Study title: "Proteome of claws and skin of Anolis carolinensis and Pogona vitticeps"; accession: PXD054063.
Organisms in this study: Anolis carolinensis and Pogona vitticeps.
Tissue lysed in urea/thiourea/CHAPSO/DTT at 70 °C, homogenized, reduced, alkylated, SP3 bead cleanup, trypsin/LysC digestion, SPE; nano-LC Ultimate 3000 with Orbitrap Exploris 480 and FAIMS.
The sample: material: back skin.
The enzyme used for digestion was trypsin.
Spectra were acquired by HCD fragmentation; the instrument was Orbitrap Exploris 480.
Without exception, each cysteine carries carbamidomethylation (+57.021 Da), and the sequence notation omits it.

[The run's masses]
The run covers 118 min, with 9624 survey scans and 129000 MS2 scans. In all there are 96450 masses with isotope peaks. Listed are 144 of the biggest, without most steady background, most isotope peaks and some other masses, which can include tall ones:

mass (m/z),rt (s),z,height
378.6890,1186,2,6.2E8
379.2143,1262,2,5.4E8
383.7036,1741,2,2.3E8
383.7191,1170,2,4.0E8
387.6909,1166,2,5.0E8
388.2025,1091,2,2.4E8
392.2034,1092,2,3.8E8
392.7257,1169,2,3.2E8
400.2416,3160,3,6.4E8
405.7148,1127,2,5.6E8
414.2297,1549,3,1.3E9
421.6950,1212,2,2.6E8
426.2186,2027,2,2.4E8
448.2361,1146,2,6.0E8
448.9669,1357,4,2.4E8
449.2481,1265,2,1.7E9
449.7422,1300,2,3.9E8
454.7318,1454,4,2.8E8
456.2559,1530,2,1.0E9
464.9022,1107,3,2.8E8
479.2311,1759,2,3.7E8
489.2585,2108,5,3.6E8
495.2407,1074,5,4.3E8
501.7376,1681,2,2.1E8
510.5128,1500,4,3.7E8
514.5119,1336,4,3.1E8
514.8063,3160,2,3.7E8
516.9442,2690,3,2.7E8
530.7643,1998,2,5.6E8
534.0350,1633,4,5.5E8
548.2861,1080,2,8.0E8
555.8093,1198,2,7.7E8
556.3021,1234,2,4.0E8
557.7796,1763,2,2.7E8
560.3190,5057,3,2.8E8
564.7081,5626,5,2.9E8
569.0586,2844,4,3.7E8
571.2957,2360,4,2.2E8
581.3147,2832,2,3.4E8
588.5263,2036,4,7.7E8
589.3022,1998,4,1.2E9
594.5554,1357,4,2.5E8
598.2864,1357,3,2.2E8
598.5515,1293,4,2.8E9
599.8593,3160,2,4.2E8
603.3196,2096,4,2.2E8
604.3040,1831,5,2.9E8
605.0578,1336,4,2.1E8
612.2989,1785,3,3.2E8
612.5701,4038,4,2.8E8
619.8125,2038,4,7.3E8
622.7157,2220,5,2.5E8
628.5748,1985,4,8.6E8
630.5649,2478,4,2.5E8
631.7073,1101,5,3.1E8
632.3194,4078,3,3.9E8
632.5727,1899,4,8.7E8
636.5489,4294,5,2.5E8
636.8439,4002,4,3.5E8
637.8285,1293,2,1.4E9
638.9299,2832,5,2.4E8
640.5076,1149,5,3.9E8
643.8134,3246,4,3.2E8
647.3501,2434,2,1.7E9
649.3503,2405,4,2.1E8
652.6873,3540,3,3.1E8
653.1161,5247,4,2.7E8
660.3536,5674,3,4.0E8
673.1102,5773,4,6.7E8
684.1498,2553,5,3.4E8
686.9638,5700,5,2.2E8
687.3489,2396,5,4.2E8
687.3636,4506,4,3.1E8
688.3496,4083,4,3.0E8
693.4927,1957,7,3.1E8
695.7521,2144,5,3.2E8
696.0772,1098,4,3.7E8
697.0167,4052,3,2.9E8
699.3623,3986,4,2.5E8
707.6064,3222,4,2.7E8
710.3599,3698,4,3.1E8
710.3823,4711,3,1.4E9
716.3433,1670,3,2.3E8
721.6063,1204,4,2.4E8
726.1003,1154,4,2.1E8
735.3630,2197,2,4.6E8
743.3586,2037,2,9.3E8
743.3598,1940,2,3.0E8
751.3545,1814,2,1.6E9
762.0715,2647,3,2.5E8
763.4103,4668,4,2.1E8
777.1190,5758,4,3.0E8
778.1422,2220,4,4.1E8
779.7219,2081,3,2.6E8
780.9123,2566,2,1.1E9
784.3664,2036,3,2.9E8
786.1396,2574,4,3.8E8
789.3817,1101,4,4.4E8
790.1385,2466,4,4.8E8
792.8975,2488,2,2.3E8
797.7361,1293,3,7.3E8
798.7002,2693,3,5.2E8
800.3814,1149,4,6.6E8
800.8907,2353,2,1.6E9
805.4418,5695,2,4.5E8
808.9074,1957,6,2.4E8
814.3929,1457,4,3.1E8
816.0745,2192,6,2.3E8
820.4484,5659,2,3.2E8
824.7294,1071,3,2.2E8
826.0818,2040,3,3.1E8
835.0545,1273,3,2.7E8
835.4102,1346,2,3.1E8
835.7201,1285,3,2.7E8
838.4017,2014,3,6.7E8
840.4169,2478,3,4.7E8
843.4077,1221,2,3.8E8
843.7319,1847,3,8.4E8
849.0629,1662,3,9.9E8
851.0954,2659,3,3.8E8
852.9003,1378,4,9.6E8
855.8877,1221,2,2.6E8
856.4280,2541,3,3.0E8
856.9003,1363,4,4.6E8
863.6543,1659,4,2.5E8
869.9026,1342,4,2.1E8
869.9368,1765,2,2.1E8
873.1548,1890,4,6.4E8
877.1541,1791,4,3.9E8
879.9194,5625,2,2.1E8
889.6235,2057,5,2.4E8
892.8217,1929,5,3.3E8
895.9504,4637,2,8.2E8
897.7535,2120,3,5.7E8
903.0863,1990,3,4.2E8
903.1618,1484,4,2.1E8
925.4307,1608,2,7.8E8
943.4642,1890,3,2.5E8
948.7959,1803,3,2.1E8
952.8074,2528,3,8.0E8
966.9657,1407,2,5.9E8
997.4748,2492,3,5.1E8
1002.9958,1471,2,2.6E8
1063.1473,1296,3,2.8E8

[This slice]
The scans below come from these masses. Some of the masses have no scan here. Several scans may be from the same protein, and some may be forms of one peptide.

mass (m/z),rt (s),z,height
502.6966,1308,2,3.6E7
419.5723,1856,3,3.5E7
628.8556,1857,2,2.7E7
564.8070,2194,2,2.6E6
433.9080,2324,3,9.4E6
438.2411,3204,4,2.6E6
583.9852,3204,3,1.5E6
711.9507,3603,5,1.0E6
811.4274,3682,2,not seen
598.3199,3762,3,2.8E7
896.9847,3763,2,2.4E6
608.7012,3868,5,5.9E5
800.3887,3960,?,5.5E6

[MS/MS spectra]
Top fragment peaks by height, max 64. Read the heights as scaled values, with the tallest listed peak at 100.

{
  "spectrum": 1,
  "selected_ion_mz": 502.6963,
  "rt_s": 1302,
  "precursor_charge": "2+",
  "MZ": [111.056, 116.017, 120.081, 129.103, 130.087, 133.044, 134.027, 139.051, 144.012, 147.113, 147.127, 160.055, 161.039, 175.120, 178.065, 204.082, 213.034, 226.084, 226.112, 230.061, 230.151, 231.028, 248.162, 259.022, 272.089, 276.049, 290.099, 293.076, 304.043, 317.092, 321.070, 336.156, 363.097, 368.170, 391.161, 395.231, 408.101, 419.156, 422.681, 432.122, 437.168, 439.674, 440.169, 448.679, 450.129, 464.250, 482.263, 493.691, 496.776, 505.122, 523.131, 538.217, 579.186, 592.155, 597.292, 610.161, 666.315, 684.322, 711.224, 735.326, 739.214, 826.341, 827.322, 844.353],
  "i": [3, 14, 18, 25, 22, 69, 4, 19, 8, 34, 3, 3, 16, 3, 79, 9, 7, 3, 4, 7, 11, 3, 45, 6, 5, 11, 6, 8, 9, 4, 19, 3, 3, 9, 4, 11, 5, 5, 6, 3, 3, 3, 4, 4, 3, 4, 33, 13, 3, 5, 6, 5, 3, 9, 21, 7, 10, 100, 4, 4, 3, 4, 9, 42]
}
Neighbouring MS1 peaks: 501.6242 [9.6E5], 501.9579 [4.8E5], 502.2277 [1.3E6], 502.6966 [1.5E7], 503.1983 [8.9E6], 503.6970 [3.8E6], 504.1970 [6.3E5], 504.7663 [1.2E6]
Interpretation: CCSDSFTK [very high, 99%]
Protein: Alpha-fetoprotein-like (LOC110089918, A0A6J0V7Y0)
Peak annotations: Imm-F at 120.081; y1-H2O at 129.103; y1-NH3 at 130.087; a1 at 133.044; y1 at 147.113; y2-H2O at 230.151; y2 at 248.162; SDS-H2O internal at 272.089; SDS internal at 290.099; a2 at 293.076; b2 at 321.070; SFT internal at 336.156; CSD internal at 363.097; y3 at 395.231; b3 at 408.101; y7(2+) at 422.681; SDSF internal at 437.168; CSDS internal at 450.129; y4-H2O at 464.250; y4 at 482.263; precursor-H2O(2+) at 493.691; b4-H2O at 505.122; b4 at 523.131; b5-H2O at 592.155; y5 at 597.292; b5 at 610.161; y6-H2O at 666.315; y6 at 684.322; b6-H2O at 739.214; y7-H2O at 826.341; y7-NH3 at 827.322; y7 at 844.353

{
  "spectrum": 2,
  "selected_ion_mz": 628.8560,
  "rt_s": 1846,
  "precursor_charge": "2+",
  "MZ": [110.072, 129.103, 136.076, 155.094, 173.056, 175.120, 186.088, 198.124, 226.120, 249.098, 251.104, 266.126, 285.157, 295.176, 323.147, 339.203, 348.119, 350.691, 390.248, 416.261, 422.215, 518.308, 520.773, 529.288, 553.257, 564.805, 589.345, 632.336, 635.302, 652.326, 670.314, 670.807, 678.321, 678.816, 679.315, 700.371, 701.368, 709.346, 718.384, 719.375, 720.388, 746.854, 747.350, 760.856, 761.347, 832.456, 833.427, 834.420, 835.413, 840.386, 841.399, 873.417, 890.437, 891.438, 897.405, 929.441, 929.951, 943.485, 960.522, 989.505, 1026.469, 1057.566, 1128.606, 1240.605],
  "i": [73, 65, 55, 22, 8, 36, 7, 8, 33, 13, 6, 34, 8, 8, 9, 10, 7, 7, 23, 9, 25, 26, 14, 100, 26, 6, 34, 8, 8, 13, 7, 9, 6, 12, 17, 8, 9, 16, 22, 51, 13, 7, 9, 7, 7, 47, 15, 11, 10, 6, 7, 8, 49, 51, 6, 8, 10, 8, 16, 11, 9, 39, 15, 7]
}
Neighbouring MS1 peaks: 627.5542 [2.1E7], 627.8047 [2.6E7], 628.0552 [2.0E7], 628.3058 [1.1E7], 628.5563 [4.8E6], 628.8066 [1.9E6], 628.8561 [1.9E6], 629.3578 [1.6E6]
Interpretation: KAPQLSTDQLR [very high, 99%]
Protein: Alpha-fetoprotein-like (LOC110089918, A0A6J0V7Y0)
Peak annotations: y1 at 175.120; PQL internal at 339.203; y3 at 416.261; y9-NH3(2+) at 520.773; y9(2+) at 529.288; y10(2+) at 564.805; y5 at 632.336; y6-H2O at 701.368; y6 at 719.375; y7 at 832.456; y8-NH3 at 943.485; y8 at 960.522; y9 at 1057.566; y10 at 1128.606
Further peaks fit a co-eluting peptide: HQGVMVGMGQKDSYVGDEAQSKR, charge 4, m/z 627.55; its peaks: b2 at 266.126; b3 at 323.147; y3 at 390.248; b4 at 422.215; y4 at 518.308; b5 at 553.257; y5 at 589.345; b6 at 652.326; b7 at 709.346; y6 at 718.384; b8 at 840.386; y8 at 890.437; b9 at 897.405; y9 at 989.505

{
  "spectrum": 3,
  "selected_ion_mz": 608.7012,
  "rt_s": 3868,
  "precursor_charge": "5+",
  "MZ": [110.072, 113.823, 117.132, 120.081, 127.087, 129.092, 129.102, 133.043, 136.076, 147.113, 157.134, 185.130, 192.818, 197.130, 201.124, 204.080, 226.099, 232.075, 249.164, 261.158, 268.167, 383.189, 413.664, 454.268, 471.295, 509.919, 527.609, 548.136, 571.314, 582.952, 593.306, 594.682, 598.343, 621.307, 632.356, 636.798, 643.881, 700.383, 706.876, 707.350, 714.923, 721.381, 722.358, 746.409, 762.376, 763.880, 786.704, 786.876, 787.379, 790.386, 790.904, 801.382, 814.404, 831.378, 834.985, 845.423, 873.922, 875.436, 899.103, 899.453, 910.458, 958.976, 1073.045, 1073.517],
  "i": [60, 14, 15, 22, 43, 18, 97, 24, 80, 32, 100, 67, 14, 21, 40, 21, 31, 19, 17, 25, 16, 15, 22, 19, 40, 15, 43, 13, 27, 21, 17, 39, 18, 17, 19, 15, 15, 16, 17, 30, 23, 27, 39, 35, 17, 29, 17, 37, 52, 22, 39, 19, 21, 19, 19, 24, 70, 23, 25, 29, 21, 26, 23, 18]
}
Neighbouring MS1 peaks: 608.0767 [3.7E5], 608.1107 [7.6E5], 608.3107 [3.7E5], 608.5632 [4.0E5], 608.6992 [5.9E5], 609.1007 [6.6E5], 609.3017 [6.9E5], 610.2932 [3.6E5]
Interpretation: LACAENHVDLGLGYLCHLHEEHPINK [high, 90%]
Protein: Alpha-fetoprotein-like (LOC110089918, A0A6J0V7Y0)
Peak annotations: Imm-H at 110.072; y1-H2O at 129.102; Imm-C(cam) at 133.043; Imm-Y at 136.076; y1 at 147.113; a2 at 157.134; b2 at 185.130; y2 at 261.158; y4-NH3 at 454.268; y4 at 471.295; y14(3+) at 582.952; y11(2+) at 707.350; y12(2+) at 763.880; y13(2+) at 845.423; y14(2+) at 873.922; y22(3+) at 875.436; y23(3+) at 899.103; y16(2+) at 958.976; y18(2+) at 1073.045

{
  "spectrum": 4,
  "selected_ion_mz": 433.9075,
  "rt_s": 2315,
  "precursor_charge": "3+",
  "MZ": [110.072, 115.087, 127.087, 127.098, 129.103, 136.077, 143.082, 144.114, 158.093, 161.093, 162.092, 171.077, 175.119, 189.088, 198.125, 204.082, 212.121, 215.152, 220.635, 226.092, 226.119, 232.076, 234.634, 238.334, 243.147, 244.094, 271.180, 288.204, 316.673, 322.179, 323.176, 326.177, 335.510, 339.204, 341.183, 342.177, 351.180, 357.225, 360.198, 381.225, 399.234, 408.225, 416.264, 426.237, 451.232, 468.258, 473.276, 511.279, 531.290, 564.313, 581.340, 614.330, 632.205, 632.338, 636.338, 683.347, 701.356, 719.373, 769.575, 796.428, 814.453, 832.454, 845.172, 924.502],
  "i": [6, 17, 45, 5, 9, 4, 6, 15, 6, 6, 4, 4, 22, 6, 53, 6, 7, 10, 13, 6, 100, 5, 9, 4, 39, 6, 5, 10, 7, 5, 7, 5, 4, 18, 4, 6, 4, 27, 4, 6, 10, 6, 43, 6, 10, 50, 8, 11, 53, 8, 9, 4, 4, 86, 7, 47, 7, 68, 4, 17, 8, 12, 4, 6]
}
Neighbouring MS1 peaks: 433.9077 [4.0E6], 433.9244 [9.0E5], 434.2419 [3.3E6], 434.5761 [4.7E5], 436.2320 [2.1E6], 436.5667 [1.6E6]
Compared with scan 2, the neutral mass is about 43.00 Da heavier. Shared peaks include that scan's y1, y3, y5, y6 and y7.
Interpretation: K(carb)APQLSTDQLR [low, 60%]; else (carb)-KAPQLSTDQLR [very low, 25%]
Protein: Alpha-fetoprotein-like (LOC110089918, A0A6J0V7Y0)
Peak annotations for the first candidate: a1 at 144.114; y1-NH3 at 158.093; ST-CO internal at 161.093; b3-NH3(2+) at 162.092; ST-H2O internal at 171.077; y1 at 175.119; ST internal at 189.088; a2 at 215.152; b2-NH3 at 226.119; b4(2+) at 234.634; b2 at 243.147; DQ internal at 244.094; y2-NH3 at 271.180; y2 at 288.204; y5(2+) at 316.673; b3-NH3 at 323.176; b6-NH3(2+) at 326.177; PQL internal at 339.204; y6-H2O(2+) at 351.180; y3-NH3 at 399.234; y3 at 416.264; PQLS internal at 426.237; b4-NH3 at 451.232; b4 at 468.258; y4 at 531.290; b5-NH3 at 564.313; b5 at 581.340; y5-H2O at 614.330; y5 at 632.338; y6-H2O at 701.356; y6 at 719.373; y7-H2O at 814.453; y7 at 832.454

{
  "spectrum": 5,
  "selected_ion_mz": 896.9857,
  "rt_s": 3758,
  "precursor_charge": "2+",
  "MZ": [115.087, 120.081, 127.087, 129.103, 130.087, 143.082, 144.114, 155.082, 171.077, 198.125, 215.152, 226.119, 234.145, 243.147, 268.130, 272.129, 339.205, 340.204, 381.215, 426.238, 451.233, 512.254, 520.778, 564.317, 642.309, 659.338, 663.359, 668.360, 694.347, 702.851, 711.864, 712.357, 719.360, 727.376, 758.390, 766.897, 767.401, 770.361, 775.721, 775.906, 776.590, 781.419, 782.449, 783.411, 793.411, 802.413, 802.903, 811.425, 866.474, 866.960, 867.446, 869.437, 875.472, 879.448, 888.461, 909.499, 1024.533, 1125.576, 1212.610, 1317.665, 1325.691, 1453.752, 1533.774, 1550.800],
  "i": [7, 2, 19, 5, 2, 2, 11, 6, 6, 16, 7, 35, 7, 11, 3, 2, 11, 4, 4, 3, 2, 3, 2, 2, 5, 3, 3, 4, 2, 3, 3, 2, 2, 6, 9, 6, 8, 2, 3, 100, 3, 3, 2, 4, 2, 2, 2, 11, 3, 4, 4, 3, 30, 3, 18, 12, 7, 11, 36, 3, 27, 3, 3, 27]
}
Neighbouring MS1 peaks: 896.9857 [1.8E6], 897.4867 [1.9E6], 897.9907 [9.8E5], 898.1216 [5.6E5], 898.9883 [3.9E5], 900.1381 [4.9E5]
Interpretation: K(carb)APQLSTDQLRMFSK [moderate, 75%]; else (carb)-KAPQLSTDQLRMFSK [very low, 15%]
Protein: Alpha-fetoprotein-like (LOC110089918, A0A6J0V7Y0)
Peak annotations for the first candidate: Imm-F at 120.081; y1-H2O at 129.103; y1-NH3 at 130.087; a1 at 144.114; a2 at 215.152; b2-NH3 at 226.119; y2 at 234.145; b2 at 243.147; PQL internal at 339.205; b3 at 340.204; y3 at 381.215; PQLS internal at 426.238; b4-NH3 at 451.233; y4 at 512.254; b5-NH3 at 564.317; PQLSTD internal at 642.309; y11(2+) at 663.359; y12(2+) at 727.376; y13-H2O(2+) at 766.897; y13-NH3(2+) at 767.401; y13(2+) at 775.906; y14-H2O(2+) at 802.413; y14-NH3(2+) at 802.903; y14(2+) at 811.425; precursor-NH3(2+) at 888.461; y7 at 909.499; y8 at 1024.533; b10 at 1125.576; y10 at 1212.610; y11 at 1325.691; y12 at 1453.752; y13-NH3 at 1533.774; y13 at 1550.800

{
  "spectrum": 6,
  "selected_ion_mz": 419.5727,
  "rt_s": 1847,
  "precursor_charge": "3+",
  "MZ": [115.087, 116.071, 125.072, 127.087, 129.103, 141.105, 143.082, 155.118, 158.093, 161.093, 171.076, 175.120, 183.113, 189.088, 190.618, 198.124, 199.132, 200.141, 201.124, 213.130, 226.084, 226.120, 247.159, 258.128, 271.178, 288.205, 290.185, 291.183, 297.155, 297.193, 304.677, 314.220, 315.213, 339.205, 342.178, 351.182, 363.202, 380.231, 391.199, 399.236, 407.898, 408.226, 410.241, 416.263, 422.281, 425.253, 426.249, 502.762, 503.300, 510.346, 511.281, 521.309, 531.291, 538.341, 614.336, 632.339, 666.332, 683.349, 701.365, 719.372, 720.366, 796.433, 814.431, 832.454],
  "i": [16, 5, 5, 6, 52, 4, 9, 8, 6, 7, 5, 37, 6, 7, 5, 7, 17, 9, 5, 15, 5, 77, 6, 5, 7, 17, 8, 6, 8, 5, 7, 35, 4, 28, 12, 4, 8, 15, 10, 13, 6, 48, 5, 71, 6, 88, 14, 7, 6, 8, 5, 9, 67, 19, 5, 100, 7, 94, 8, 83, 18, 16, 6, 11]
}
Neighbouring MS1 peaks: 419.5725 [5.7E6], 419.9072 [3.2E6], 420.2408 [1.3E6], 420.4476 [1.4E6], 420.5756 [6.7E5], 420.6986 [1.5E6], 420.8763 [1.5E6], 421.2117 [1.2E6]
The same neutral mass as scan 2, in a different charge state and at about the same time. The peaks in common include scan 2's y1, y3, y5, y6 and y7.
Interpretation: KAPQLSTDQLR [very high, 99%]
Protein: Alpha-fetoprotein-like (LOC110089918, A0A6J0V7Y0)
Peak annotations: y1-NH3 at 158.093; ST-CO internal at 161.093; ST-H2O internal at 171.076; y1 at 175.120; b2-NH3 at 183.113; ST internal at 189.088; PQ-CO internal at 198.124; b2 at 200.141; LS internal at 201.124; b4(2+) at 213.130; PQ internal at 226.120; y2-NH3 at 271.178; y2 at 288.205; APQ internal at 297.155; b3 at 297.193; b6-NH3(2+) at 304.677; PQL internal at 339.205; y6-H2O(2+) at 351.182; y3-NH3 at 399.236; b4-NH3 at 408.226; APQL internal at 410.241; y3 at 416.263; b4 at 425.253; a5 at 510.346; b5-NH3 at 521.309; y4 at 531.291; b5 at 538.341; y5 at 632.339; y6-H2O at 701.365; y6 at 719.372; y7 at 832.454

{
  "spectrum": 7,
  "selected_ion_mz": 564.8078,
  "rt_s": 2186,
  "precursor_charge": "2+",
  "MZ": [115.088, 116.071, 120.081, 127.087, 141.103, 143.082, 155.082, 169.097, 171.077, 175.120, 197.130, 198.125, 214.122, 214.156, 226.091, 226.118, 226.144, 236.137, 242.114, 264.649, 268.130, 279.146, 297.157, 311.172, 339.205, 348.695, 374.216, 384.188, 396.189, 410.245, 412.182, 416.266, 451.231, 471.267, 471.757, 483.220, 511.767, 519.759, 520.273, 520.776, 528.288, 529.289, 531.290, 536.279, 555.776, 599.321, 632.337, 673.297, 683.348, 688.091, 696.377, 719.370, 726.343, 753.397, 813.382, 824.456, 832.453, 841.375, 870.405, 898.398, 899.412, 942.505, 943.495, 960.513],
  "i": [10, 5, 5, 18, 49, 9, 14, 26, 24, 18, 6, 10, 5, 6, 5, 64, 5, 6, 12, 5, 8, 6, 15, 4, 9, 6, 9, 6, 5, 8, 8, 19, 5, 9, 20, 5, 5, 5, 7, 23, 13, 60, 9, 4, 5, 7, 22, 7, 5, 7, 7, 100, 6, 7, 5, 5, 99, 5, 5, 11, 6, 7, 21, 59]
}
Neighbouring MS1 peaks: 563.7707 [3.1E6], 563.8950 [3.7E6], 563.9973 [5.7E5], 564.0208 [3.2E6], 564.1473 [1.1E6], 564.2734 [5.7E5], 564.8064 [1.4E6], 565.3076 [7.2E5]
Relative to scan 6, this peptide measures about 128.10 Da lighter. Shared peaks include that scan's y1, y3, y4, y5, y6 and y7. Moved by the same mass: scan 6's b3 to 169.097 (b2 here), b4 to 297.157 (b3 here), b5 to 410.245 (b4 here).
Interpretation: APQLSTDQLR [very high, 99%]
Protein: Alpha-fetoprotein-like (LOC110089918, A0A6J0V7Y0)
Peak annotations: a2 at 141.103; b2 at 169.097; y1 at 175.120; PQ-CO internal at 198.125; PQ internal at 226.118; b3-H2O at 279.146; b3 at 297.157; PQL internal at 339.205; b4 at 410.245; y3 at 416.266; y8-H2O(2+) at 471.757; y9-NH3(2+) at 520.776; y9(2+) at 529.289; y4 at 531.290; y5 at 632.337; y6 at 719.370; y7 at 832.453; y8-H2O at 942.505; y8-NH3 at 943.495; y8 at 960.513

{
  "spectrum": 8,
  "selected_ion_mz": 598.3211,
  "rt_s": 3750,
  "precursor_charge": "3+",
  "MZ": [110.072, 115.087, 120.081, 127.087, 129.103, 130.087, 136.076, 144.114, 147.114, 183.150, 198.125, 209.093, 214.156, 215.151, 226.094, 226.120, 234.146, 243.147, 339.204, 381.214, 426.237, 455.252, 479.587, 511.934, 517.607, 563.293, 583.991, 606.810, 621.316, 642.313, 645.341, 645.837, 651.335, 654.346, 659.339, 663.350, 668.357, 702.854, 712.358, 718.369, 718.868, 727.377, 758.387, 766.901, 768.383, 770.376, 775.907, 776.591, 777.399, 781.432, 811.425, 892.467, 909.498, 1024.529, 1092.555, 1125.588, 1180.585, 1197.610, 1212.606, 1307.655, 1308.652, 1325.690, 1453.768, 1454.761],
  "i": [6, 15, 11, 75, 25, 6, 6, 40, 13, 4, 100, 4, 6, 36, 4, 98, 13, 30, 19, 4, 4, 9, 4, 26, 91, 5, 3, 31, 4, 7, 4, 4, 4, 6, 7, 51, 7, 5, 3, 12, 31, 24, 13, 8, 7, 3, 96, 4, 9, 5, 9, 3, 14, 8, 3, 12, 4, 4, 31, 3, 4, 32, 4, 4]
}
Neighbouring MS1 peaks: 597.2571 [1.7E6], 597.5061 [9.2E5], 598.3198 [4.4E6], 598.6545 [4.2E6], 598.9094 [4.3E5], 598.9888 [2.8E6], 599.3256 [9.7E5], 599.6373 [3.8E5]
Interpretation: K(carb)APQLSTDQLRMFSK [high, 90%]
Protein: Alpha-fetoprotein-like (LOC110089918, A0A6J0V7Y0)
Peak annotations: Imm-F at 120.081; y1-H2O at 129.103; y1-NH3 at 130.087; a1 at 144.114; y1 at 147.114; a2 at 215.151; b2-NH3 at 226.120; y2 at 234.146; b2 at 243.147; PQL internal at 339.204; y3 at 381.214; PQLS internal at 426.237; y7(2+) at 455.252; y13(3+) at 517.607; b10(2+) at 563.293; y10(2+) at 606.810; PQLSTD internal at 642.313; y11-H2O(2+) at 654.346; y11(2+) at 663.350; y5 at 668.357; y12-H2O(2+) at 718.369; y12-NH3(2+) at 718.868; y12(2+) at 727.377; y13-H2O(2+) at 766.901; y13(2+) at 775.907; y6 at 781.432; y14(2+) at 811.425; y7-NH3 at 892.467; y7 at 909.498; y8 at 1024.529; b10 at 1125.588; y10 at 1212.606; y11-NH3 at 1308.652; y11 at 1325.690; y12 at 1453.768; y12 iso1 at 1454.761

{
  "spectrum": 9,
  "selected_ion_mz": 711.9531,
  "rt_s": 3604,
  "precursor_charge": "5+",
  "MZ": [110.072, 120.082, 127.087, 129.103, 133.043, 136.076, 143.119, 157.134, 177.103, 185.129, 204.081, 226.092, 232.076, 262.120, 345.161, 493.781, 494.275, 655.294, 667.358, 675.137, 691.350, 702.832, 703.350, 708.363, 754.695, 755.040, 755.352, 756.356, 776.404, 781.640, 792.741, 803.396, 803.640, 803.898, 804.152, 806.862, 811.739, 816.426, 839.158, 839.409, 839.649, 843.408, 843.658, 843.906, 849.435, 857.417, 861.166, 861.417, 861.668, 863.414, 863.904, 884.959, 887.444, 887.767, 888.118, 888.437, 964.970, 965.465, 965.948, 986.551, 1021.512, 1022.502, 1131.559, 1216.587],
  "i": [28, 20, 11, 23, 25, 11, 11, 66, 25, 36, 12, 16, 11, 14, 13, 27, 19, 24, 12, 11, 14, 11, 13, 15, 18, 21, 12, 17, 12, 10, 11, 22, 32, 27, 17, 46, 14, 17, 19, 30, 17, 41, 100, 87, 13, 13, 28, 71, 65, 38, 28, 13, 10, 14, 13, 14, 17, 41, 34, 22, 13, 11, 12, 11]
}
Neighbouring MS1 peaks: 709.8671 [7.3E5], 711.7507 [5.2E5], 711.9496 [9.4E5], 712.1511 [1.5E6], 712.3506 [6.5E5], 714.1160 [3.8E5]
Interpretation: LACAENHVDLGLGYLCHLHEEHPINKQVCK picked at isotope +1 [high, 85%]
Protein: Alpha-fetoprotein-like (LOC110089918, A0A6J0V7Y0)
Peak annotations: Imm-H at 110.072; y1-H2O at 129.103; Imm-C(cam) at 133.043; Imm-Y at 136.076; a2 at 157.134; b2 at 185.129; b3 at 345.161; y8(2+) at 493.781; y11(2+) at 691.350; y18(3+) at 754.695; y6 at 776.404; y13(2+) at 816.426; y14(2+) at 884.959; y22(3+) at 887.444; y15(2+) at 964.970; y15(2+) iso1 at 965.465; y8 at 986.551; y16(2+) at 1021.512; y18(2+) at 1131.559

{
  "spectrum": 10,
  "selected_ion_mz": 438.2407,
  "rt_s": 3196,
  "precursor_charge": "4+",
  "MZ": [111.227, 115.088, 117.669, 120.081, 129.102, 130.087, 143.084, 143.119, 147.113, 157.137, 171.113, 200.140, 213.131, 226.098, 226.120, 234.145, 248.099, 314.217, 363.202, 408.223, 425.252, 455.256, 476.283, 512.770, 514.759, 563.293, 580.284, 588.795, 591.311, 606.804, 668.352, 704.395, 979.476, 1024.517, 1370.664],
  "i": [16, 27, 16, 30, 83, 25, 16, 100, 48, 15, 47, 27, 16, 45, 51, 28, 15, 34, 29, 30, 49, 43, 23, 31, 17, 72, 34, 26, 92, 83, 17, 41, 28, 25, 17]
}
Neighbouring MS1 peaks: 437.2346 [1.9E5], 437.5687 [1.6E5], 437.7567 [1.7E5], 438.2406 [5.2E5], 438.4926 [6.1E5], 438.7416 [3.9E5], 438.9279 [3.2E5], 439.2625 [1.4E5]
Compared with scan 8, this peptide measures about 43.01 Da lighter. Recurring here: that scan's y1, y2, y5, y7(2+), y8 and y10(2+). Moved by the same mass: that scan's b2 to 200.140.
Interpretation: KAPQLSTDQLRMFSK [very high, 99%]
Protein: Alpha-fetoprotein-like (LOC110089918, A0A6J0V7Y0)
Peak annotations: Imm-F at 120.081; y1-H2O at 129.102; y1-NH3 at 130.087; y1 at 147.113; b2 at 200.140; b4(2+) at 213.131; PQ internal at 226.120; y2 at 234.145; y3-H2O at 363.202; b4-NH3 at 408.223; b4 at 425.252; y7(2+) at 455.256; y8(2+) at 512.770; y9(2+) at 563.293; y10(2+) at 606.804; y5 at 668.352; y8 at 1024.517

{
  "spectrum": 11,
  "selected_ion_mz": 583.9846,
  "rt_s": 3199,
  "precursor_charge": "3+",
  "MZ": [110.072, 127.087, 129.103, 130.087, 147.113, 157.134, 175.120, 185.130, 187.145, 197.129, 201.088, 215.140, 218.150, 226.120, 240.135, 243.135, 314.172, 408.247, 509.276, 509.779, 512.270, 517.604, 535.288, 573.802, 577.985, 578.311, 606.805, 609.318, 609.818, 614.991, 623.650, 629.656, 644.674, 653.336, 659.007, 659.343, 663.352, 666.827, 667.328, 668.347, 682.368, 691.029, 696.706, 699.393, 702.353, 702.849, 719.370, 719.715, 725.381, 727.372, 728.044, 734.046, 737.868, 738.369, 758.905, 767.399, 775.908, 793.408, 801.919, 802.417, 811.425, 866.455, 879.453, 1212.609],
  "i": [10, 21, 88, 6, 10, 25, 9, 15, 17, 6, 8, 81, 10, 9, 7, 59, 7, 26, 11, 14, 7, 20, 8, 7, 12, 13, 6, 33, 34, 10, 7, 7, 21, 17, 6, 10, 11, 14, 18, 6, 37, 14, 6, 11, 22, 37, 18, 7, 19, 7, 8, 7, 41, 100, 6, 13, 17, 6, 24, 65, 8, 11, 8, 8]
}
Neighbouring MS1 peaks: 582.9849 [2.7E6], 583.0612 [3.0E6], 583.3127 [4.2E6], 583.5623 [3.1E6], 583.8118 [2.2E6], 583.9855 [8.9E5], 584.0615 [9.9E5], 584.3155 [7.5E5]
Relative to scan 8, this peptide measures about 43.01 Da lighter. Shared peaks include scan 8's y1, y10, y10(2+), y11(2+), y12(2+), y13(2+), y13(3+) and y14(2+).
Interpretation: KAPQLSTDQLRMFSK [very high, 99%]
Protein: Alpha-fetoprotein-like (LOC110089918, A0A6J0V7Y0)
Peak annotations: y1-H2O at 129.103; y1-NH3 at 130.087; y1 at 147.113; y13(3+) at 517.604; precursor-H2O(3+) at 577.985; precursor-NH3(3+) at 578.311; y10(2+) at 606.805; y11(2+) at 663.352; y12(2+) at 727.372; b13(2+) at 758.905; y13-NH3(2+) at 767.399; y13(2+) at 775.908; b14-H2O(2+) at 793.408; b14(2+) at 802.417; y14(2+) at 811.425; y10 at 1212.609

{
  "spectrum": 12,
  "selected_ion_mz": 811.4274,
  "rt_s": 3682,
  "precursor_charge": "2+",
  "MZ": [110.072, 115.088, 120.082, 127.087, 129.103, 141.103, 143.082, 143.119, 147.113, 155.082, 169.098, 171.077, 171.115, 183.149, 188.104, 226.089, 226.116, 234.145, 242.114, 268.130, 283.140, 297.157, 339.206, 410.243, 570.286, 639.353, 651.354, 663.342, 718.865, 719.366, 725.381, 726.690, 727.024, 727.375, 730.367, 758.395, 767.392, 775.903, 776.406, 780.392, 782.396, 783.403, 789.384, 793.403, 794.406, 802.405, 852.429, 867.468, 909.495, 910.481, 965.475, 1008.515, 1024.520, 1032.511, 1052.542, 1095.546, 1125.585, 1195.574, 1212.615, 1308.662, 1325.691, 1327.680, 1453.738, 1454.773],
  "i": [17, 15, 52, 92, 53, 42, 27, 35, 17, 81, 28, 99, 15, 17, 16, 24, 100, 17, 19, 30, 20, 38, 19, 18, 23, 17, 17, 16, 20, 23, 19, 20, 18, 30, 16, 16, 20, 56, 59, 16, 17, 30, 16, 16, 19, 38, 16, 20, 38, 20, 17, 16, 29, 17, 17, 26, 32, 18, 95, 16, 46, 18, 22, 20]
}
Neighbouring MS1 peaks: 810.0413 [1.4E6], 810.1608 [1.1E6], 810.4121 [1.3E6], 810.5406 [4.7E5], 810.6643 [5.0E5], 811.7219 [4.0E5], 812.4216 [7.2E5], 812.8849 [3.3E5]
Relative to scan 11, the neutral mass is about 128.09 Da lighter. Recurring here: scan 11's y1, y10, y11(2+), y12(2+) and y13(2+).
Interpretation: APQLSTDQLRMFSK [very high, 99%]
Protein: Alpha-fetoprotein-like (LOC110089918, A0A6J0V7Y0)
Peak annotations: Imm-F at 120.082; y1-H2O at 129.103; a2 at 141.103; y1 at 147.113; b2 at 169.098; y2 at 234.145; b3 at 297.157; PQL internal at 339.206; b4 at 410.243; y11(2+) at 663.342; y12-NH3(2+) at 718.865; y12-NH3(2+) iso1 at 719.366; y12(2+) at 727.375; y13-NH3(2+) at 767.392; y13(2+) at 775.903; y13(2+) iso1 at 776.406; precursor-H2O(2+) at 802.405; y7 at 909.495; y8 at 1024.520; y9 at 1125.585; y10-NH3 at 1195.574; y10 at 1212.615; y11-NH3 at 1308.662; y11 at 1325.691; y12 at 1453.738

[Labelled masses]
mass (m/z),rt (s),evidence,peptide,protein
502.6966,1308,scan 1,CCSDSFTK,Alpha-fetoprotein-like (A0A6J0V7Y0)
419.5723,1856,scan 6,KAPQLSTDQLR,Alpha-fetoprotein-like (A0A6J0V7Y0)
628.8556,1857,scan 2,KAPQLSTDQLR,Alpha-fetoprotein-like (A0A6J0V7Y0)
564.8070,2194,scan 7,APQLSTDQLR,Alpha-fetoprotein-like (A0A6J0V7Y0)
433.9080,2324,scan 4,K(carb)APQLSTDQLR (site uncertain),Alpha-fetoprotein-like (A0A6J0V7Y0)
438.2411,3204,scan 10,KAPQLSTDQLRMFSK,Alpha-fetoprotein-like (A0A6J0V7Y0)
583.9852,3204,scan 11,KAPQLSTDQLRMFSK,Alpha-fetoprotein-like (A0A6J0V7Y0)
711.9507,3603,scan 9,LACAENHVDLGLGYLCHLHEEHPINKQVCK picked at isotope +1,Alpha-fetoprotein-like (A0A6J0V7Y0)
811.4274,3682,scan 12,APQLSTDQLRMFSK,Alpha-fetoprotein-like (A0A6J0V7Y0)
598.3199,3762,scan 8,K(carb)APQLSTDQLRMFSK,Alpha-fetoprotein-like (A0A6J0V7Y0)
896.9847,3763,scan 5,K(carb)APQLSTDQLRMFSK (site uncertain),Alpha-fetoprotein-like (A0A6J0V7Y0)
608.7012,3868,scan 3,LACAENHVDLGLGYLCHLHEEHPINK,Alpha-fetoprotein-like (A0A6J0V7Y0)
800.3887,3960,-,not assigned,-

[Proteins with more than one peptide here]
- Scans 1, 2, 3, 4, 5, 6, 7, 8, 9, 10, 11 and 12: 7 peptides of Alpha-fetoprotein-like (LOC110089918, A0A6J0V7Y0). These scans cover residues 441-455 and 473-510 of its 613 residues.